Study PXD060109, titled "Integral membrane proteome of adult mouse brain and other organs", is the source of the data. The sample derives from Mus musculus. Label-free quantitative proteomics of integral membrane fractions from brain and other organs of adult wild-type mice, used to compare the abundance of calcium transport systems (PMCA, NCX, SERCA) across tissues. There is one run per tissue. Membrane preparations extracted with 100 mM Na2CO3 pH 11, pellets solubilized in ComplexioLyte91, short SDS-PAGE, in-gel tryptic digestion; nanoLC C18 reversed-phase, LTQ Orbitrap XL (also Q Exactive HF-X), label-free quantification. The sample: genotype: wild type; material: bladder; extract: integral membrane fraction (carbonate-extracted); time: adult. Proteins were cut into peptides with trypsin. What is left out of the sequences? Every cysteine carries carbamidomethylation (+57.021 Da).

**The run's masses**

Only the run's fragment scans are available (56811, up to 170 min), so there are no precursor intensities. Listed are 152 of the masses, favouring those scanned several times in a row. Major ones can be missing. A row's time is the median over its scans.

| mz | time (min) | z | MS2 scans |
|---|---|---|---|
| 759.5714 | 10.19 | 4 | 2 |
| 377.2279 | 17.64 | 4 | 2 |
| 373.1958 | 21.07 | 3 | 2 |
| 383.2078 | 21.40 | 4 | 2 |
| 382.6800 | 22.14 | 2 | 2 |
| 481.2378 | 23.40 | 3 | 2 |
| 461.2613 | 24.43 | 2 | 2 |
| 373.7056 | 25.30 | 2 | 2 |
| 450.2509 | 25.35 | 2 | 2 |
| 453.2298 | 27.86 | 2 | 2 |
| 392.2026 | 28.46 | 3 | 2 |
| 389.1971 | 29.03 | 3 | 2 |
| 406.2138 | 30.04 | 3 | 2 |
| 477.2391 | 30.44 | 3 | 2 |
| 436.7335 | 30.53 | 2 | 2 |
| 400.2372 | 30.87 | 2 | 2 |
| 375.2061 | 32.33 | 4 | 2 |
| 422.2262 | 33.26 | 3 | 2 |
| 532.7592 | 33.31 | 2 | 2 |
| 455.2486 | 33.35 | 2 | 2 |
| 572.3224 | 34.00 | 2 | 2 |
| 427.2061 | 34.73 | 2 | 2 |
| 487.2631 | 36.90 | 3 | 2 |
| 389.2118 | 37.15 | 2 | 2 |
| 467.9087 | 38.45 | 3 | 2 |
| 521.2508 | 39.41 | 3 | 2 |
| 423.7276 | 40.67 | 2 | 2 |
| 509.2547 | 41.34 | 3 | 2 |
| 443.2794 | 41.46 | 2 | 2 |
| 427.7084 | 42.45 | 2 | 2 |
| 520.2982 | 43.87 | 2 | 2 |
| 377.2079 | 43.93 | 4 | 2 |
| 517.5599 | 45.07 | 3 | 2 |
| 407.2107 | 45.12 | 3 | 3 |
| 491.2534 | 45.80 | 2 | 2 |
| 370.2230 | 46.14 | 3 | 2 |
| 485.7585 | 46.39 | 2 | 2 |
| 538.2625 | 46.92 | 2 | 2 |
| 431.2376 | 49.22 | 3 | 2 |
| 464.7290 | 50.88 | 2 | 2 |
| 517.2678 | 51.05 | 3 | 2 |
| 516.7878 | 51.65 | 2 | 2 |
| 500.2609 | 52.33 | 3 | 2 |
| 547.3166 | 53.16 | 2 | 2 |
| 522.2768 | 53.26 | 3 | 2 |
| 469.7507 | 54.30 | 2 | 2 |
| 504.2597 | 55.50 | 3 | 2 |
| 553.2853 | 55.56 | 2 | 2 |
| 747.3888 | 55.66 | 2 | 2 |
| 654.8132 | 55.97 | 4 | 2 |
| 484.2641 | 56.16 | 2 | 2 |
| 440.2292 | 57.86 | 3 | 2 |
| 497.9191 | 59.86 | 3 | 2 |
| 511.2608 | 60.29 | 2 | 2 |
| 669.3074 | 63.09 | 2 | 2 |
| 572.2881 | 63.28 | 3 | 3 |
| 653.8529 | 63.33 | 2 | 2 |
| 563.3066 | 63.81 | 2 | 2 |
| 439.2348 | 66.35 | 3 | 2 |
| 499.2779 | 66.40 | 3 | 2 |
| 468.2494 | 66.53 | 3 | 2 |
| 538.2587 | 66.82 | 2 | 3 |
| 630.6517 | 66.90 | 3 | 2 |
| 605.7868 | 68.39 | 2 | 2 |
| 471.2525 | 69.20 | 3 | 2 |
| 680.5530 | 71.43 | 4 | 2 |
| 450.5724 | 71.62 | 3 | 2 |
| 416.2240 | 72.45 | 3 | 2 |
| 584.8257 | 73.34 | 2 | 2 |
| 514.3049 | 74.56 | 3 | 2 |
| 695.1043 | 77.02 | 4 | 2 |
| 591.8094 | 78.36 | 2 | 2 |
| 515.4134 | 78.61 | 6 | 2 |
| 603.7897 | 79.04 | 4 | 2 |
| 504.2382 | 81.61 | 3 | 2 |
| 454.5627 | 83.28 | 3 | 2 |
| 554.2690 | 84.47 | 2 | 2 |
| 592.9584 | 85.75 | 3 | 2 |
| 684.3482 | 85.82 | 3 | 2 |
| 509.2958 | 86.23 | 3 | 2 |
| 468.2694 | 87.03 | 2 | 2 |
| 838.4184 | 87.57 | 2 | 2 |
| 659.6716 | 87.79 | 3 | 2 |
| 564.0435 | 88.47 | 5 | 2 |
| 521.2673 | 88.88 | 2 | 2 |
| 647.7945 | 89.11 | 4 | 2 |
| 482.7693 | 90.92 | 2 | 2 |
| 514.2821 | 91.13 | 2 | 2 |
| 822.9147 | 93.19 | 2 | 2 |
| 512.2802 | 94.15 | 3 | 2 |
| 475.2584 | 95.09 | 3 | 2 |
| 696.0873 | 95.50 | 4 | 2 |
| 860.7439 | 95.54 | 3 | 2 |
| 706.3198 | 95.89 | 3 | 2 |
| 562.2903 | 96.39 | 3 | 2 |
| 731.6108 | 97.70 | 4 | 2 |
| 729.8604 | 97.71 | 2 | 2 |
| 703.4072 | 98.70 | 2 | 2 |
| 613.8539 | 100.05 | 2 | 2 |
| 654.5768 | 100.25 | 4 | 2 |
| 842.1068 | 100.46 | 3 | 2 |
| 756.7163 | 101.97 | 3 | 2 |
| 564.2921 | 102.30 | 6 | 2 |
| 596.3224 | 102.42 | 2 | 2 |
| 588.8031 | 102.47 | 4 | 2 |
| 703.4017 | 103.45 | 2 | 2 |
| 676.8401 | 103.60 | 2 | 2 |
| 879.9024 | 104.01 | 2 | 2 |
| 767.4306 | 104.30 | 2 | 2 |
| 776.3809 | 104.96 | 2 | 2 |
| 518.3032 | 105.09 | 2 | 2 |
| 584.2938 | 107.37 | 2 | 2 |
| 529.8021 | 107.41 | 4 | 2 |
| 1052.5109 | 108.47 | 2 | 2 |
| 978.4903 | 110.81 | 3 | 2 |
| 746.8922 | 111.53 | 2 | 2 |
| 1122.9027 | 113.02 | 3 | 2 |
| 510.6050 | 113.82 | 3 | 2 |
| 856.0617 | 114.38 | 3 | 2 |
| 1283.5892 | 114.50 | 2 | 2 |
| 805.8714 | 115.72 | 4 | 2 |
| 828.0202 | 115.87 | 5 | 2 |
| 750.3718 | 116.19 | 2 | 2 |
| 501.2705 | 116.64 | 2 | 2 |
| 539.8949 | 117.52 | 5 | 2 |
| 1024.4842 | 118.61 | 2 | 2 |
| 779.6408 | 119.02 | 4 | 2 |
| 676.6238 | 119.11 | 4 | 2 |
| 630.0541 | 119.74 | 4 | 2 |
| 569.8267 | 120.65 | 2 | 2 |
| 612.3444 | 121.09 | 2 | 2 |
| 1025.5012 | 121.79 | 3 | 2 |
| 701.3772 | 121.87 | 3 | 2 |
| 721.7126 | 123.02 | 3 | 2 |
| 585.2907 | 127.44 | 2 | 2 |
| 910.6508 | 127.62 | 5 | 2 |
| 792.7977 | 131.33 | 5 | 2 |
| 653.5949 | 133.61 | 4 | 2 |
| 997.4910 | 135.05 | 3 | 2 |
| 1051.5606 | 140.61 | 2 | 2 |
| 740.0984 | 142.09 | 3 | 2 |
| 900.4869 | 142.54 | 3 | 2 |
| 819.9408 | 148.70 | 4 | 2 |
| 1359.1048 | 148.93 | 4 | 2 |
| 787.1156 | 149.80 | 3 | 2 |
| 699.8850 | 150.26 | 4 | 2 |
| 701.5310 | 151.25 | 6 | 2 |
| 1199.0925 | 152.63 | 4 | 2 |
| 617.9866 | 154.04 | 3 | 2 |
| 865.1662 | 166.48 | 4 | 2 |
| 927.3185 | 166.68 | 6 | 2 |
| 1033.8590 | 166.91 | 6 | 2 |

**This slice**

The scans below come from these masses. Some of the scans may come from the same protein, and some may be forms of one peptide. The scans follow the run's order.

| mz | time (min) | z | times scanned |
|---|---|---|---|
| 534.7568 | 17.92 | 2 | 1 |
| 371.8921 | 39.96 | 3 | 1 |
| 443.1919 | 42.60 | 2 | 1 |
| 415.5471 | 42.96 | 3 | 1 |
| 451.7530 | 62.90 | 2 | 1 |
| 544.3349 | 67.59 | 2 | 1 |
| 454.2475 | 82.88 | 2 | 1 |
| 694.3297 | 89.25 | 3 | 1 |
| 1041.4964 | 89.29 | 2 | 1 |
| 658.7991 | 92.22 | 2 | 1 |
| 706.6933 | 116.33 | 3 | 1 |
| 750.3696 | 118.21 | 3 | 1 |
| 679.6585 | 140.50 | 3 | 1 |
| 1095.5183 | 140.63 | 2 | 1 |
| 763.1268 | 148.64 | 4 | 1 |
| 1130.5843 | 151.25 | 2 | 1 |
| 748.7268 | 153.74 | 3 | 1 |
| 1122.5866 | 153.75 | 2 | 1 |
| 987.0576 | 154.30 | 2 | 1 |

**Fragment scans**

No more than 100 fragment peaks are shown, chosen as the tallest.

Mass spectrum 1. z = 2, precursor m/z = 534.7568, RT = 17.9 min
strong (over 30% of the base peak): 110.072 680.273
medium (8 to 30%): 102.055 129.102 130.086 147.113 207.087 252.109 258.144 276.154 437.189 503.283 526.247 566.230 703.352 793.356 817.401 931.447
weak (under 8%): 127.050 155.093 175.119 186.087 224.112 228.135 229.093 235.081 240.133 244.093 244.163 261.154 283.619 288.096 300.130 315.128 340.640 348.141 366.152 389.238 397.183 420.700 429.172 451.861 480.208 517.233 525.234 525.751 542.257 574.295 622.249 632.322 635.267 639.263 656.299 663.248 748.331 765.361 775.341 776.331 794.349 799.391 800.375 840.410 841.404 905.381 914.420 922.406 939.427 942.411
Putative IDs:
1. HNNAENLEK (0.99)
Source protein: Serine palmitoyltransferase 3 (Sptlc3, Q8BG54)
Peak annotations:
y1	147.113
y2	276.154
y3	389.238
y4	503.283
y5	632.322
y6	703.352
y7	817.401
y8	931.447
b2	252.109
b3	366.152
b4	437.189
b5	566.230
b5^2+	283.619
b6	680.273
b6^2+	340.640
b7	793.356
b7^2+	397.183
b8	922.406
y1-18	129.102
y1-17	130.086
y2-18	258.144
y7-18	799.391
y7-17	800.375
y8-17	914.420
b2-17	235.081
b3-18	348.141
b6-17	663.248
b7-18	775.341
b7-17	776.331
b8-17	905.381
a2	224.112
a7	765.361
precursor-18^2+	525.751
precursor-17^2+	526.247
int. NA	186.087
int. NL	228.135
int. NN	229.093
int. EN	244.093
int. NNA	300.130
int. NAE	315.128
int. NNAE	429.172
imm E	102.055
imm H	110.072

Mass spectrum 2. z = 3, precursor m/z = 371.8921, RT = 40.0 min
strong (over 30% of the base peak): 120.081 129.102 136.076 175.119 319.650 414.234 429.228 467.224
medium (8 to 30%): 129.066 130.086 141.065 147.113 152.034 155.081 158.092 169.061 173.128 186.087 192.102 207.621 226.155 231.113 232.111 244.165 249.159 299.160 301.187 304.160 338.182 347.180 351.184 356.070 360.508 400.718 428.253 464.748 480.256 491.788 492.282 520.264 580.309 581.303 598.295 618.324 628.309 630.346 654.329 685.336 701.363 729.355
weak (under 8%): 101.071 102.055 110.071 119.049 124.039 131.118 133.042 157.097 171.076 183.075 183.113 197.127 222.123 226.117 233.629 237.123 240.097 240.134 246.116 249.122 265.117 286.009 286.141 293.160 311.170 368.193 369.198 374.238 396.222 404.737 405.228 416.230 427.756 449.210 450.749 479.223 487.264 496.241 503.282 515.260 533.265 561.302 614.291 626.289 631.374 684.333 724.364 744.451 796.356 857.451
Putative IDs:
1. IQQLKENIK (0.75)
Source protein: Serine palmitoyltransferase 3 (Sptlc3, Q8BG54), if the peptide is right
Peak annotations:
y1	147.113
y3	374.238
y4	503.282
y5	631.374
y6	744.451
y1-18	129.102
y1-17	130.086
y7-18^2+	427.756
y7-17^2+	428.253
y8-18^2+	491.788
y8-17^2+	492.282
imm Q	101.071
imm E	102.055

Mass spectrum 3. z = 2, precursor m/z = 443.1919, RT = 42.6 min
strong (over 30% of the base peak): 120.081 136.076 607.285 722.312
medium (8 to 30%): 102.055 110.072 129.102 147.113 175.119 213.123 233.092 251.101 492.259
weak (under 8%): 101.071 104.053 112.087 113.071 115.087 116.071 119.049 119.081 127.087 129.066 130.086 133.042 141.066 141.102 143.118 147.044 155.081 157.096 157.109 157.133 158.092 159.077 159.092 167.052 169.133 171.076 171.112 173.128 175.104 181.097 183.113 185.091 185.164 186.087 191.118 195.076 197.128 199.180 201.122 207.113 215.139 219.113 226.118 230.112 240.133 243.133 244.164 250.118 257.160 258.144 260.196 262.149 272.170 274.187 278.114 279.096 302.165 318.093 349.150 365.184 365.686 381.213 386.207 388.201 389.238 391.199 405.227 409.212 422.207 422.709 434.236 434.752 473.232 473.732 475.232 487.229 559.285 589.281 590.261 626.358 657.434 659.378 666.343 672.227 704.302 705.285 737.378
Putative IDs:
1. YDDSMVR (0.99)
Source protein: Serine palmitoyltransferase 3 (Sptlc3, Q8BG54)
Peak annotations:
y1	175.119
y2	274.187
y3	405.227
y4	492.259
y5	607.285
y6	722.312
b2	279.096
y1-18	157.109
y1-17	158.092
y2-17	257.160
y3-17	388.201
y4-17	475.232
y5-17	590.261
y6-18	704.302
y6-17	705.285
a2	251.101
int. DDS	318.093
imm M	104.053
imm R-17	112.087
imm Y	136.076

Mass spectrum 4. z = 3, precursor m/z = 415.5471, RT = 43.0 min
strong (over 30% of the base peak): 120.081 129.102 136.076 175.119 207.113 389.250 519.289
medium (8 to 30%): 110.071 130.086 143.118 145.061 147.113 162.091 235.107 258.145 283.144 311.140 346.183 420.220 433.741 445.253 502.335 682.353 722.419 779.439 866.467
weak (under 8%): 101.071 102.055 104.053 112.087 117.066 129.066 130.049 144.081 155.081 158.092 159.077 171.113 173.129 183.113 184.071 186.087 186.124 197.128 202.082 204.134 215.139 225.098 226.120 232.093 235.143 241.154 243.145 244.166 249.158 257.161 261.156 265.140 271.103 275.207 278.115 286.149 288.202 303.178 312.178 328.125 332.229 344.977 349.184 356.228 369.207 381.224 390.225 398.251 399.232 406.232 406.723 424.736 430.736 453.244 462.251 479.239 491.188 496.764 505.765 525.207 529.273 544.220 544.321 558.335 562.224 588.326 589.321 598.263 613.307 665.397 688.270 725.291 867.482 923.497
Putative IDs:
1. SFSGSGGYIGGKK (0.99)
Source protein: Serine palmitoyltransferase 3 (Sptlc3, Q8BG54)
Peak annotations:
y1	147.113
y2	275.207
y3	332.229
y4	389.250
y5	502.335
y6	665.397
y7	722.419
y8	779.439
y8^2+	390.225
y9	866.467
y9^2+	433.741
y10	923.497
y10^2+	462.251
y11^2+	505.765
b2	235.107
y1-18	129.102
y1-17	130.086
y9-18^2+	424.736
y10-18^2+	453.244
y11-18^2+	496.764
b7-18	562.224
b8-18	725.291
a2	207.113
int. SG-28	117.066
int. IG-28	143.118
int. SG	145.061
int. IG	171.113
int. GSG-18	184.071
int. GK	186.124
int. GSG	202.082
int. SGS	232.093
int. GGK	243.145
int. GGY	278.115
int. IGGK	356.228
imm F	120.081
imm Y	136.076
Likely also present: SHGQDYLVGNR/3 at m/z 415.87, with y1 175.119, b2 225.098, y3 346.183, y4 445.253, b5 525.207, y5 558.335, b6 688.270

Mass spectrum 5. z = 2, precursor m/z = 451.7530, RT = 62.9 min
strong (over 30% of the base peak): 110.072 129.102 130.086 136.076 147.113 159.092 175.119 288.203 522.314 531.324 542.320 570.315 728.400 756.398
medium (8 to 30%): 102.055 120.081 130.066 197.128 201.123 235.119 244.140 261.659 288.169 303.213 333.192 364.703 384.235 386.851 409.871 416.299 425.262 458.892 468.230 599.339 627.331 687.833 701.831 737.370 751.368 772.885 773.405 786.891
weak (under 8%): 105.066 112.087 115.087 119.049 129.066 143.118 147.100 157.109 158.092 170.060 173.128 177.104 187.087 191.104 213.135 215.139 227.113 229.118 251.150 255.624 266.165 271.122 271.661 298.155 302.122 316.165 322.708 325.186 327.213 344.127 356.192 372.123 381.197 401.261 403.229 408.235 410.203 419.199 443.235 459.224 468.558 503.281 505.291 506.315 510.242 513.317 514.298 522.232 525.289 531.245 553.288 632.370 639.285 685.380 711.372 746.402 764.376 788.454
Putative IDs:
1. RAVGWWK (0.95)
Source protein: ADP-ribosylation factor-like protein 6-interacting protein 1 (Arl6ip1, Q9JKW0)
Peak annotations:
y1	147.113
y2	333.192
y6	746.402
b3	327.213
b4	384.235
b5	570.315
b6	756.398
y1-18	129.102
y1-17	130.086
y2-17	316.165
b5-17	553.288
a5	542.320
a6	728.400
precursor-17^2+	443.235
imm R-17	112.087
imm W	159.092
Likely also present: SRHEEHERPPFVAYPHLR/5 at m/z 452.23, with y1 175.119, b2 244.140, y2 288.203, b3 381.197, y3 425.262, b4 510.242, y4 522.314, b5 639.285, y5 685.380

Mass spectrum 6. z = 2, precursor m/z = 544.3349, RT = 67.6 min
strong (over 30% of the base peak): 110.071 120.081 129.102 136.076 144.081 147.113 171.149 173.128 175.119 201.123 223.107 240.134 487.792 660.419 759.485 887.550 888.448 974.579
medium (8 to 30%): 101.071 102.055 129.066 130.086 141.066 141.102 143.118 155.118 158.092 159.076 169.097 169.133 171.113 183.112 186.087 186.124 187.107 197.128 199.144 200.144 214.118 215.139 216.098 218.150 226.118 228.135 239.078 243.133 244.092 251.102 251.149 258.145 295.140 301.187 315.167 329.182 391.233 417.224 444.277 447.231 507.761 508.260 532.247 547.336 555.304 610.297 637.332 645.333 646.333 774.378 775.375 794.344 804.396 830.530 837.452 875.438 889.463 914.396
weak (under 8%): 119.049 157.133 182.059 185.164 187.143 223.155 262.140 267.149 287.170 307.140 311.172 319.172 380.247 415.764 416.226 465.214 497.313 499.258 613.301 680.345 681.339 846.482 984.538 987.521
Putative IDs:
1. LSGAVIRPFK (0.99)
Source protein: Serine palmitoyltransferase 3 (Sptlc3, Q8BG54)
Peak annotations:
y1	147.113
y3	391.233
y4	547.336
y5	660.419
y6	759.485
y6^2+	380.247
y7	830.530
y7^2+	415.764
y8	887.550
y8^2+	444.277
y9	974.579
y9^2+	487.792
b2	201.123
b3	258.145
b4	329.182
y1-18	129.102
y1-17	130.086
b2-18	183.112
b3-18	240.134
b4-18	311.172
a2	173.128
a4	301.187
int. SGA	216.098
int. GAV	228.135
int. SGAV	315.167
imm F	120.081

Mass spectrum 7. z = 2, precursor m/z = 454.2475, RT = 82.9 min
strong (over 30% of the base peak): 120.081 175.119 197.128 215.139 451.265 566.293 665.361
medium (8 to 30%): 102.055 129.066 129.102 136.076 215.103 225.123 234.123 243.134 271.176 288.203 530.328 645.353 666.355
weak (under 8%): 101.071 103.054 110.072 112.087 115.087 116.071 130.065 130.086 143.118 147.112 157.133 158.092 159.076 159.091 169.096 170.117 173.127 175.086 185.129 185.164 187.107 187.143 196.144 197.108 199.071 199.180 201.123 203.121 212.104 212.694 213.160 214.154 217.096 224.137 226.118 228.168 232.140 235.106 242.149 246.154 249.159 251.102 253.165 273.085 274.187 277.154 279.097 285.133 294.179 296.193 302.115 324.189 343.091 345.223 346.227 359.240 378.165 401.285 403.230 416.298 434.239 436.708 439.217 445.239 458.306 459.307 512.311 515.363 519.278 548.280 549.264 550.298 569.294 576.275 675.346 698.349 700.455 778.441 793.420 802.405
Putative IDs:
1. EIVDYLR (0.99)
Source protein: Serine palmitoyltransferase 3 (Sptlc3, Q8BG54)
Peak annotations:
y1	175.119
y2	288.203
y3	451.265
y4	566.293
y5	665.361
y6	778.441
b2	243.134
y1-17	158.092
y2-17	271.176
y3-17	434.239
y4-18	548.280
y4-17	549.264
b2-18	225.123
b3-18	324.189
b4-18	439.217
a1	102.055
a2	215.139
precursor-18^2+	445.239
int. IV-28	185.164
int. VD-28	187.107
int. IV	213.160
int. VD	215.103
int. YL-28	249.159
int. DY-28	251.102
int. YL	277.154
int. DY	279.097
int. VDY	378.165
imm R-17	112.087
imm Y	136.076

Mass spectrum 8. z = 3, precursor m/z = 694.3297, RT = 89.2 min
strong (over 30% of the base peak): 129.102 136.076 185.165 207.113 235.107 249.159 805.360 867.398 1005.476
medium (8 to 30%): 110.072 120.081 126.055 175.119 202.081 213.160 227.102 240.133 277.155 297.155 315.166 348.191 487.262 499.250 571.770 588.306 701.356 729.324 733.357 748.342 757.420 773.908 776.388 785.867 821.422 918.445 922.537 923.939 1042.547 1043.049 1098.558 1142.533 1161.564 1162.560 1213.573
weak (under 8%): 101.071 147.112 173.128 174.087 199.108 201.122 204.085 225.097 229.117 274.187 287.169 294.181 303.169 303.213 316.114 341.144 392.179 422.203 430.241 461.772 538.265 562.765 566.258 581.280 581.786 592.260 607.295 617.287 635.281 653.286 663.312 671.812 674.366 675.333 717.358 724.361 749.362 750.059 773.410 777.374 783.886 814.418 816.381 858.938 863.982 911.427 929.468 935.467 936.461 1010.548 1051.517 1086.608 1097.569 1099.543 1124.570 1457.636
Putative IDs:
1. AYLYIDEAHSIGCTGPTGR (0.99)
Source protein: Serine palmitoyltransferase 3 (Sptlc3, Q8BG54)
Peak annotations:
y1	175.119
y4	430.241
y5	487.262
y6	588.306
y7	748.342
y8	805.360
y9	918.445
y10	1005.476
y11	1142.533
y11^2+	571.770
y12	1213.573
y12^2+	607.295
y13^2+	671.812
y14	1457.636
y14^2+	729.324
y15^2+	785.867
y16^2+	867.398
y17^2+	923.939
b2	235.107
b3	348.191
y11-18^2+	562.765
a2	207.113
int. SI-28	173.128
int. PT	199.108
int. SI	201.122
int. HS	225.097
int. ID	229.117
int. YL-28	249.159
int. YL	277.155
int. DEA	316.114
int. YID	392.179
imm H	110.072
imm Y	136.076

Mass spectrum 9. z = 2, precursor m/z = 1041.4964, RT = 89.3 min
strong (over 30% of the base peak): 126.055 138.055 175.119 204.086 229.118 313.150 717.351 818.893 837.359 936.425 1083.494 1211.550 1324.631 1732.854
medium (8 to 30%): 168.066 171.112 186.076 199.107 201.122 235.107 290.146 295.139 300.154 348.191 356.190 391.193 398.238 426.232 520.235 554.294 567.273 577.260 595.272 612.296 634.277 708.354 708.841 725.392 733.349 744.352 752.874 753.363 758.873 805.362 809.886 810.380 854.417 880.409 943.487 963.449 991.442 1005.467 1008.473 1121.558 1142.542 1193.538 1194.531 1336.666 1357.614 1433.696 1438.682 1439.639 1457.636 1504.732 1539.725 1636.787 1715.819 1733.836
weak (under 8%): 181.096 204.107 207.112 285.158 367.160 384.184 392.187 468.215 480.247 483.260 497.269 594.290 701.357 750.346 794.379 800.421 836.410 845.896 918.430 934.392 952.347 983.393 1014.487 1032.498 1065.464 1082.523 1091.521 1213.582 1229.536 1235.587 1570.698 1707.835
Putative IDs:
1. AYLYIDEAHSIGCTGPTGR via the M+1 peak (0.80)
Source protein: Serine palmitoyltransferase 3 (Sptlc3, Q8BG54), if the peptide is right
Peak annotations:
y1	175.119
y8	805.362
y9	918.430
y10	1005.467
y11	1142.542
y12	1213.582
y14	1457.636
y15	1570.698
b2	235.107
b3	348.191
y13-18	1324.631
y14-18	1439.639
a2	207.112
precursor-17^2+	1032.498

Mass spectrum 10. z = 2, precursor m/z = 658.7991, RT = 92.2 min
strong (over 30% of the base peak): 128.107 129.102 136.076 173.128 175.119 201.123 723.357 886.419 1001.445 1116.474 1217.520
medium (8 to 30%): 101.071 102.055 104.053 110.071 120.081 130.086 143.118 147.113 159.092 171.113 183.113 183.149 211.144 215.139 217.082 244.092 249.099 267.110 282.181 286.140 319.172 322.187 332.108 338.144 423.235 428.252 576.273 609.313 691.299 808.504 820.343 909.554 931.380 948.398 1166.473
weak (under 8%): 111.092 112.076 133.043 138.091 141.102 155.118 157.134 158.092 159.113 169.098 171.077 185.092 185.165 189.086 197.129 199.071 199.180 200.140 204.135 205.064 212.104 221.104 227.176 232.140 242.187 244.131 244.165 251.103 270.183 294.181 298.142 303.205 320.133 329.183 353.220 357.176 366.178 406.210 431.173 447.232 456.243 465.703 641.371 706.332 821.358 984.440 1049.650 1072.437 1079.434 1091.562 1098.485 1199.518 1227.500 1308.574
Putative IDs:
1. VTDDYNWTFR (0.99)
Source protein: Serine palmitoyltransferase 3 (Sptlc3, Q8BG54)
Peak annotations:
y1	175.119
y2	322.187
y3	423.235
y4	609.313
y5	723.357
y6	886.419
y7	1001.445
y8	1116.474
y9	1217.520
b2	201.123
b4	431.173
y1-17	158.092
y3-17	406.210
y5-17	706.332
y9-18	1199.518
b2-18	183.113
b3-18	298.142
a2	173.128
int. TD-28	189.086
int. TD-18	199.071
int. TD	217.082
int. TDD	332.108
imm F	120.081
imm Y	136.076
imm W	159.092

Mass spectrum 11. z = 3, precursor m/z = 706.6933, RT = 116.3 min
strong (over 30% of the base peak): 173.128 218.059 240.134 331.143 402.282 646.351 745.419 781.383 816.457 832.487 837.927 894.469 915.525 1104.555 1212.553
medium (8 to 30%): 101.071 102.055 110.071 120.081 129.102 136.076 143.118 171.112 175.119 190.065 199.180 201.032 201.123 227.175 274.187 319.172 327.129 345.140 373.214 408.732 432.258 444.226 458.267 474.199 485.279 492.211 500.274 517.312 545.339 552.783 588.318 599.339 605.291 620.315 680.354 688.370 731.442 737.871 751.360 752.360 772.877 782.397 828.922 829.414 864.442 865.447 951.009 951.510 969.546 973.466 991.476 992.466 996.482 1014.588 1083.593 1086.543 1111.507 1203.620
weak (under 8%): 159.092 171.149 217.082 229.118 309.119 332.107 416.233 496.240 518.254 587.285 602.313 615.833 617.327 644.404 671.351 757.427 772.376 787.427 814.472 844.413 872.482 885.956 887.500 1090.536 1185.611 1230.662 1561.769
Putative IDs:
1. GCLILSDEFNHTSVILGSR (0.99)
Source protein: Serine palmitoyltransferase 3 (Sptlc3, Q8BG54)
Peak annotations:
y1	175.119
y3	319.172
y4	432.258
y5	545.339
y6	644.404
y7	731.442
y8	832.487
y9	969.546
y9^2+	485.279
y10	1083.593
y11	1230.662
y11^2+	615.833
y12^2+	680.354
y13^2+	737.871
y14	1561.769
y14^2+	781.383
y15^2+	837.927
y16^2+	894.469
y17^2+	951.009
b2	218.059
b3	331.143
b4	444.226
y8-18	814.472
y12-18^2+	671.351
y14-18^2+	772.376
y14-17^2+	772.877
y15-18^2+	828.922
y15-17^2+	829.414
y16-17^2+	885.956
a2	190.065
a4	416.233
int. SDE	332.107
imm E	102.055
imm H	110.071
imm F	120.081
y17^2+ isotope	951.510
Likely also present: ESQFLKEELVVAVEDVRK/3 at m/z 706.72, with b2 217.082, b3 345.140, y3 402.282, b4 492.211, y4 517.312, b5 605.291, y5 646.351, y6 745.419, y7 816.457, y8 915.525, b8 991.476, y9 1014.588, b9 1104.555, b10 1203.620

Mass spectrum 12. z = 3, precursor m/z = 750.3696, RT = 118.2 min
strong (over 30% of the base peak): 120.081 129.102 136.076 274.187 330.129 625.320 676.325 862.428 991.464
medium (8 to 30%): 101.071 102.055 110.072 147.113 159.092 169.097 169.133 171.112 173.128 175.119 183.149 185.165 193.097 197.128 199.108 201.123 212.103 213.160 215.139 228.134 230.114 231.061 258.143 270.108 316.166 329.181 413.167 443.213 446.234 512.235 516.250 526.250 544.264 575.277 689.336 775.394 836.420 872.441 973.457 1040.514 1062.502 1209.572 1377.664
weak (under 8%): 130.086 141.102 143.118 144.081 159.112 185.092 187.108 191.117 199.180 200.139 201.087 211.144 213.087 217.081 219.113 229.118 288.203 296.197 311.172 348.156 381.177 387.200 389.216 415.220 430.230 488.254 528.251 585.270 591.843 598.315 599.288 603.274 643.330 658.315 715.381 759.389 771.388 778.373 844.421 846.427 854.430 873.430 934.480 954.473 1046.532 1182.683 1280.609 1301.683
Putative IDs:
1. NDVITVQTPAFAESVTEGDVR via the M+1 peak (0.90)
Source protein: Dihydrolipoyllysine-residue succinyltransferase component of 2-oxoglutarate dehydrogenase complex, mitochondrial (Dlst, Q9D2G2)
Peak annotations:
y1	175.119
y2	274.187
y3	389.216
y4	446.234
y5	575.277
y6	676.325
y7	775.394
y8	862.428
y9	991.464
y10	1062.502
y11	1209.572
y12	1280.609
y13	1377.664
y13^2+	689.336
y6-18	658.315
y8-18	844.421
y9-18	973.457
b5-17	526.250
b6-17	625.320
b8-17	854.430
int. PA-28	141.102
int. SV-28	159.112
int. PA	169.097
int. TP-28	171.112
int. TV-28	173.128
int. VI-28	185.165
int. SV	187.108
int. AF-28	191.117
int. IT-18	197.128
int. TP	199.108
int. VQ-28	200.139
int. AE	201.087
int. TV	201.123
int. QT-18	212.103
int. VI	213.160
int. IT	215.139
int. ES	217.081
int. AF	219.113
int. VQ	228.134
int. QT	230.114
int. TVQ-18	311.172
int. PAF	316.166
int. TVQ	329.181
int. FAE	348.156
int. PAFA	387.200
int. TVQT	430.230
int. PAFAES	603.274
imm Q	101.071
imm E	102.055
imm F	120.081

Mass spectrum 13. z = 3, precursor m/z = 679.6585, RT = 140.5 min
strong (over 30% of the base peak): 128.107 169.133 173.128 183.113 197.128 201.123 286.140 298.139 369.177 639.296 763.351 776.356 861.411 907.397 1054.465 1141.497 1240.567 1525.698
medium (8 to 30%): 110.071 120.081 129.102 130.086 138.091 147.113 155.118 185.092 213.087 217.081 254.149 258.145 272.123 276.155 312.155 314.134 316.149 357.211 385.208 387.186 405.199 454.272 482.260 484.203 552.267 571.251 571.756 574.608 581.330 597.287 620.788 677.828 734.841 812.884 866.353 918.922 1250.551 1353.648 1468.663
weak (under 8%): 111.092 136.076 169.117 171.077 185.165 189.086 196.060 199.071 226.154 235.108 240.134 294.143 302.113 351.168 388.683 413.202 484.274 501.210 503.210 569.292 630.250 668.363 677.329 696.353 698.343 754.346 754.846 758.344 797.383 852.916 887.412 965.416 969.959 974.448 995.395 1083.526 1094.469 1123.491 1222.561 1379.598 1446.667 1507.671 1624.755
Putative IDs:
1. VTDPVGDIVSFMHSFEEK (0.99)
Source protein: FAS-associated factor 2 (Faf2, Q3TDN2)
Peak annotations:
y1	147.113
y2	276.155
y3	405.199
y4	552.267
y5	639.296
y6	776.356
y6^2+	388.683
y7	907.397
y8	1054.465
y9	1141.497
y9^2+	571.251
y10	1240.567
y10^2+	620.788
y11	1353.648
y11^2+	677.329
y12	1468.663
y12^2+	734.841
y13	1525.698
y13^2+	763.351
y14	1624.755
y14^2+	812.884
y15^2+	861.411
y15^3+	574.608
y16^2+	918.922
b2	201.123
b3	316.149
b4	413.202
b6	569.292
y1-18	129.102
y1-17	130.086
y2-18	258.145
y3-18	387.186
y6-18	758.344
y9-18	1123.491
y10-18	1222.561
y13-18	1507.671
y13-18^2+	754.346
y13-17^2+	754.846
b2-18	183.113
b3-18	298.139
a2	173.128
a4	385.208
int. PV-28	169.133
int. DP-28	185.092
int. TD-28	189.086
int. PV	197.128
int. TD-18	199.071
int. DP	213.087
int. TD	217.081
int. SF	235.108
int. PVG	254.149
int. VGD	272.123
int. GDI	286.140
int. DPV	312.155
int. TDP	314.134
int. DPVG	369.177
int. PVGDI	482.260
int. HSFE	501.210
int. SFMH	503.210
int. PVGDIV	581.330
imm H	110.071
imm F	120.081
y9^2+ isotope	571.756
y11^2+ isotope	677.828

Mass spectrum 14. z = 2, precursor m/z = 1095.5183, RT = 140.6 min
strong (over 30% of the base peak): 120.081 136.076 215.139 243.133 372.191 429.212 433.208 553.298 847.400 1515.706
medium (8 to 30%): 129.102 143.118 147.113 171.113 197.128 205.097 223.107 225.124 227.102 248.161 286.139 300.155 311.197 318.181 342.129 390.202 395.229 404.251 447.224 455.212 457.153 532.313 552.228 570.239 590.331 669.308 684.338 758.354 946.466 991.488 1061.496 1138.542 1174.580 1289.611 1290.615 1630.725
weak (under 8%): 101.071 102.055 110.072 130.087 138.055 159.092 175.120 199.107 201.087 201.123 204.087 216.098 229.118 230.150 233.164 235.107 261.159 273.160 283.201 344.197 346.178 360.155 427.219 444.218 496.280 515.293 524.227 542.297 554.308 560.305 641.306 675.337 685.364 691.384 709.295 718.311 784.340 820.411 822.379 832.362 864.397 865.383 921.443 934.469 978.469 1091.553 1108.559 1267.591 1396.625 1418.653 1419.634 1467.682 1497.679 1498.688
Putative IDs:
1. ELFGLDPEDIDVYMGTFTK (0.99)
Source protein: Serine palmitoyltransferase 3 (Sptlc3, Q8BG54)
Peak annotations:
y1	147.113
y2	248.161
y3	395.229
y4	496.280
y5	553.298
y6	684.338
y7	847.400
y8	946.466
y9	1061.496
y10	1174.580
y11	1289.611
y12	1418.653
y13	1515.706
y13^2+	758.354
y14	1630.725
b2	243.133
b3	390.202
b4	447.224
b5	560.305
b6	675.337
y1-18	129.102
y1-17	130.087
y2-18	230.150
y13-18	1497.679
y13-17	1498.688
b2-18	225.124
b3-18	372.191
b4-18	429.212
b5-18	542.297
a1	102.055
a2	215.139
a5	532.313
int. GL-28	143.118
int. GL	171.113
int. PE-28	199.107
int. LD-28	201.123
int. FG	205.097
int. PE	227.102
int. LD	229.118
int. LF-28	233.164
int. LF	261.159
int. GLD	286.139
int. LFG	318.181
int. DPE	342.129
int. FGLD	433.208
int. LDPE	455.212
int. DPED	457.153
int. PEDID	570.239
int. PEDIDV	669.308
imm F	120.081
imm Y	136.076
y11 isotope	1290.615

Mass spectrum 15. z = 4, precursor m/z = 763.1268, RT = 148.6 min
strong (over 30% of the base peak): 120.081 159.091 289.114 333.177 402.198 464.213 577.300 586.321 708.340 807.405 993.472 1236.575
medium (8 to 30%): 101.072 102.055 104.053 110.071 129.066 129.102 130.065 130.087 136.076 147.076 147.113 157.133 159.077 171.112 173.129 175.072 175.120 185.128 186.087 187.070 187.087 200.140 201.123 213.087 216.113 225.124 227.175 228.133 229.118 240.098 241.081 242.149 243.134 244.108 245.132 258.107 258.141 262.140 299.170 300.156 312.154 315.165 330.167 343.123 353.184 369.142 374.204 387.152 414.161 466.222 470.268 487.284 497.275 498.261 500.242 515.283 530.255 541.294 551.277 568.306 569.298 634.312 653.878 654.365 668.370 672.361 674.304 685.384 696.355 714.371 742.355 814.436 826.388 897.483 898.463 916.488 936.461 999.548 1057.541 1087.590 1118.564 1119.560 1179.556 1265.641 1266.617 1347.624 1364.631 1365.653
Putative IDs:
1. SSNLLAVETASLEEQLQGWGEVMLMADK (0.99)
Source protein: ADP-ribosylation factor-like protein 6-interacting protein 1 (Arl6ip1, Q9JKW0)
Peak annotations:
y1	147.113
y2	262.140
y3	333.177
y4	464.213
y5	577.300
y6	708.340
y7	807.405
y8	936.461
y9	993.472
y10	1179.556
y11	1236.575
y12	1364.631
b2	175.072
b3	289.114
b4	402.198
b5	515.283
b6	586.321
b7	685.384
b8	814.436
y1-18	129.102
y1-17	130.087
y3-18	315.165
y12-17	1347.624
y12-17^2+	674.304
b5-18	497.275
b5-17	498.261
b6-18	568.306
b6-17	569.298
b7-17	668.370
b9-17	898.463
a2	147.076
a4	374.204
a5	487.284
int. LA-28	157.133
int. AS	159.077
int. AV	171.112
int. SL-28	173.129
int. LA	185.128
int. QG	186.087
int. GE	187.070
int. NL-28	200.140
int. SL	201.123
int. GW-28	216.113
int. LE-18	225.124
int. LL	227.175
int. NL	228.133
int. VE	229.118
int. EQ-18	240.098
int. QL	242.149
int. LE	243.134
int. GW	244.108
int. ML	245.132
int. EQ	258.107
int. LQG	299.170
int. AVE	300.156
int. VET-18	312.154
int. VET	330.167
int. EEQ-18	369.142
int. EEQ	387.152
imm Q	101.072
imm E	102.055
imm M	104.053
imm W	159.091

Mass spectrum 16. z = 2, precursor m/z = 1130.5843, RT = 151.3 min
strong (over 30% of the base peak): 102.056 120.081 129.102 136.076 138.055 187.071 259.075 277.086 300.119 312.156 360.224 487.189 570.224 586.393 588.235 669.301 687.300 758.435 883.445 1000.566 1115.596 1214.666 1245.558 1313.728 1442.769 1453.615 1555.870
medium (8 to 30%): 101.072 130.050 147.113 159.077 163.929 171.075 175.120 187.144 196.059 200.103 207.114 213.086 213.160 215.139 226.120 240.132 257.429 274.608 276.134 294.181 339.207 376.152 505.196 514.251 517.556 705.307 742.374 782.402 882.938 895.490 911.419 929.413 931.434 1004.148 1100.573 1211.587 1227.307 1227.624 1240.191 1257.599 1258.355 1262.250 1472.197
Putative IDs:
1. EM[Oxidation]LDTVLEVVDELGDLLNVK (0.99)
Source protein: Serine palmitoyltransferase 3 (Sptlc3, Q8BG54)
Peak annotations:
y1	147.113
y3	360.224
y5	586.393
y7	758.435
y9	1000.566
y10	1115.596
y11	1214.666
y12	1313.728
y13	1442.769
y14	1555.870
b2	277.086
b4	505.196
b6	705.307
y1-18	129.102
b2-64	213.086
b2-18	259.075
b4-18	487.189
b5-18	588.235
b6-18	687.300
b8-64	883.445
a1	102.056
int. VL	213.160
int. M[Oxidation]LD	376.152

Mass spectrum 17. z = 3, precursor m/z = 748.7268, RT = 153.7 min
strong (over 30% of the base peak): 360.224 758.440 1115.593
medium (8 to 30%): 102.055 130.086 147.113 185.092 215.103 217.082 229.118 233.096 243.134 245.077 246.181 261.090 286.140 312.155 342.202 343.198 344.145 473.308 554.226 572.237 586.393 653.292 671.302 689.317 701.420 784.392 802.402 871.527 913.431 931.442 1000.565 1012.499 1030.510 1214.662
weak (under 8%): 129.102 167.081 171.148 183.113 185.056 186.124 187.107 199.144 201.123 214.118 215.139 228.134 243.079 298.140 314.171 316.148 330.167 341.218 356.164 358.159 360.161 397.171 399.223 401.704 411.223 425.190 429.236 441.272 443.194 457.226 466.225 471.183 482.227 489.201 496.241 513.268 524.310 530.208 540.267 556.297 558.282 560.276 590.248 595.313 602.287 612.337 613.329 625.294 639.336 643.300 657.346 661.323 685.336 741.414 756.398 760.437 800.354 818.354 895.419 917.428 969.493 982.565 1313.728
Compared with scan 16, this peptide measures about 16.00 Da lighter. The peaks in common include scan 16's y1, y3, y5, y7, y9, y10, y11 and y12. Moved by the same mass: that scan's b2 to 261.090, b4 to 489.201, b6 to 689.317.
Putative IDs:
1. EMLDTVLEVVDELGDLLNVK (0.99)
Source protein: Serine palmitoyltransferase 3 (Sptlc3, Q8BG54)
Peak annotations:
y1	147.113
y2	246.181
y3	360.224
y4	473.308
y5	586.393
y6	701.420
y7	758.440
y8	871.527
y9	1000.565
y10	1115.593
y11	1214.662
y12	1313.728
b2	261.090
b4	489.201
b5	590.248
b6	689.317
b7	802.402
b8	931.442
b9	1030.510
y1-18	129.102
y1-17	130.086
y3-17	343.198
y7-17	741.414
b2-18	243.079
b3-18	356.164
b5-18	572.237
b6-18	671.302
b7-18	784.392
b8-18	913.431
b9-18	1012.499
a1	102.055
a2	233.096
a6	661.323
int. VV-28	171.148
int. TV-18	183.113
int. NV-28	186.124
int. VD-28	187.107
int. VV	199.144
int. TV	201.123
int. NV	214.118
int. VD	215.103
int. LE-28	215.139
int. DT	217.082
int. LN	228.134
int. LD	229.118
int. LE	243.134
int. DE	245.077
int. LGD	286.140
int. DTV-18	298.140
int. LDT-18	312.155
int. VVD	314.171
int. DTV	316.148
int. LDT	330.167
int. LLN	341.218
int. VLE	342.202
int. VDE	344.145
int. DEL	358.159
int. MLD	360.161
int. LGDL	399.223
int. LDTV	429.236
int. VLEV	441.272
int. VDEL	457.226

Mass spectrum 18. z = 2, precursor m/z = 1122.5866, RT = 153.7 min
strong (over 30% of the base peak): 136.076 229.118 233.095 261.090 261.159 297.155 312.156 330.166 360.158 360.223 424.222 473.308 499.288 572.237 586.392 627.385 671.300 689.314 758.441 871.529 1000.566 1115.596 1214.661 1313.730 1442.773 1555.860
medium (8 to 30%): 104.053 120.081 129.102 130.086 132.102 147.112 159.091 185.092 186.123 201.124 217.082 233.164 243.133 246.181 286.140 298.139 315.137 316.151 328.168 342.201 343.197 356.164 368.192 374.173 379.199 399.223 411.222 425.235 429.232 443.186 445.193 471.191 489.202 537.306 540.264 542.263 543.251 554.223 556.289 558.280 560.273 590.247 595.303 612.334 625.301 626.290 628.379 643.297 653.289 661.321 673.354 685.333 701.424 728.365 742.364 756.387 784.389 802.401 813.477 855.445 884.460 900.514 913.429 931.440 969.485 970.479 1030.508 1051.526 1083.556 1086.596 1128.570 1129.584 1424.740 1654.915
Same neutral mass as scan 17, at another charge and at about the same time. Recurring here: that scan's y5, y6, y7, y8, y9, y10, y11 and y12.
Putative IDs:
1. EMLDTVLEVVDELGDLLNVK (0.99)
Source protein: Serine palmitoyltransferase 3 (Sptlc3, Q8BG54)
Peak annotations:
y1	147.112
y2	246.181
y3	360.223
y4	473.308
y5	586.392
y6	701.424
y7	758.441
y8	871.529
y9	1000.566
y10	1115.596
y11	1214.661
y12	1313.730
y13	1442.773
y14	1555.860
y15	1654.915
b2	261.090
b3	374.173
b4	489.202
b5	590.247
b6	689.314
b7	802.401
b8	931.440
b9	1030.508
b10	1129.584
y1-18	129.102
y1-17	130.086
y3-17	343.197
b3-18	356.164
b4-18	471.191
b5-18	572.237
b6-18	671.300
b7-18	784.389
b8-18	913.429
a2	233.095
a6	661.321
int. TV	201.124
int. DT	217.082
int. LD	229.118
int. LE	243.133
int. LGD	286.140
int. DTV-18	298.139
int. LDT-18	312.156
int. DTV	316.151
int. LDT	330.166
int. VLE	342.201
int. MLD	360.158
int. LGDL	399.223
int. LDTV	429.232
imm M	104.053

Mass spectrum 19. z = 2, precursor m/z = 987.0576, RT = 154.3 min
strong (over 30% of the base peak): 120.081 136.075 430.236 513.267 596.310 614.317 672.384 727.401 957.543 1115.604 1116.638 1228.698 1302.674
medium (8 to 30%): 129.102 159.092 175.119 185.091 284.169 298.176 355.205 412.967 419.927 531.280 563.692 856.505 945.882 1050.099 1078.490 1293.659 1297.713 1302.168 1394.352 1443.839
Putative IDs: unknown

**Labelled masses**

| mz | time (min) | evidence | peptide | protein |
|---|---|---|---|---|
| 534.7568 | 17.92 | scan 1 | HNNAENLEK | Sptlc3 |
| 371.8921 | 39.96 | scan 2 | IQQLKENIK (uncertain) | Sptlc3, if the peptide is right |
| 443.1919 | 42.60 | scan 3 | YDDSMVR | Sptlc3 |
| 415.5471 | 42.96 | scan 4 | SFSGSGGYIGGKK | Sptlc3 |
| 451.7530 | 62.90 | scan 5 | RAVGWWK | Arl6ip1 |
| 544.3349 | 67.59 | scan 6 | LSGAVIRPFK | Sptlc3 |
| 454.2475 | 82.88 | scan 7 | EIVDYLR | Sptlc3 |
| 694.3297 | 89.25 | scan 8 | AYLYIDEAHSIGCTGPTGR | Sptlc3 |
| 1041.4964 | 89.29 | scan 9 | AYLYIDEAHSIGCTGPTGR via the M+1 peak (uncertain) | Sptlc3, if the peptide is right |
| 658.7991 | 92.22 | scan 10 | VTDDYNWTFR | Sptlc3 |
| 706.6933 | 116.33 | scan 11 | GCLILSDEFNHTSVILGSR | Sptlc3 |
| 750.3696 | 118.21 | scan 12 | NDVITVQTPAFAESVTEGDVR via the M+1 peak | Dlst |
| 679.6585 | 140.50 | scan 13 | VTDPVGDIVSFMHSFEEK | Faf2 |
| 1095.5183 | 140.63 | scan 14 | ELFGLDPEDIDVYMGTFTK | Sptlc3 |
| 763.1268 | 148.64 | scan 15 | SSNLLAVETASLEEQLQGWGEVMLMADK | Arl6ip1 |
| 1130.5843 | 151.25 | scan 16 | EM[Oxidation]LDTVLEVVDELGDLLNVK | Sptlc3 |
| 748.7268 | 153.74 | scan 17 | EMLDTVLEVVDELGDLLNVK | Sptlc3 |
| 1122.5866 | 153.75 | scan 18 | EMLDTVLEVVDELGDLLNVK | Sptlc3 |
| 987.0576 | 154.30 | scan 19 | unlabelled | - |

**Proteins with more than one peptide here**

- Scans 1, 3, 4, 6, 7, 8, 10, 11, 14, 16, 17 and 18: 10 peptides of Serine palmitoyltransferase 3 (Sptlc3, Q8BG54). These scans cover residues 144-153, 177-183, 245-282, 331-349, 353-391 and 511-530 of its 563 residues. Scans 2 and 9 may belong here too.
- Scans 5 and 15: 2 peptides of ADP-ribosylation factor-like protein 6-interacting protein 1 (Arl6ip1, Q9JKW0). These scans cover residues 8-35 and 118-124 of its 203 residues.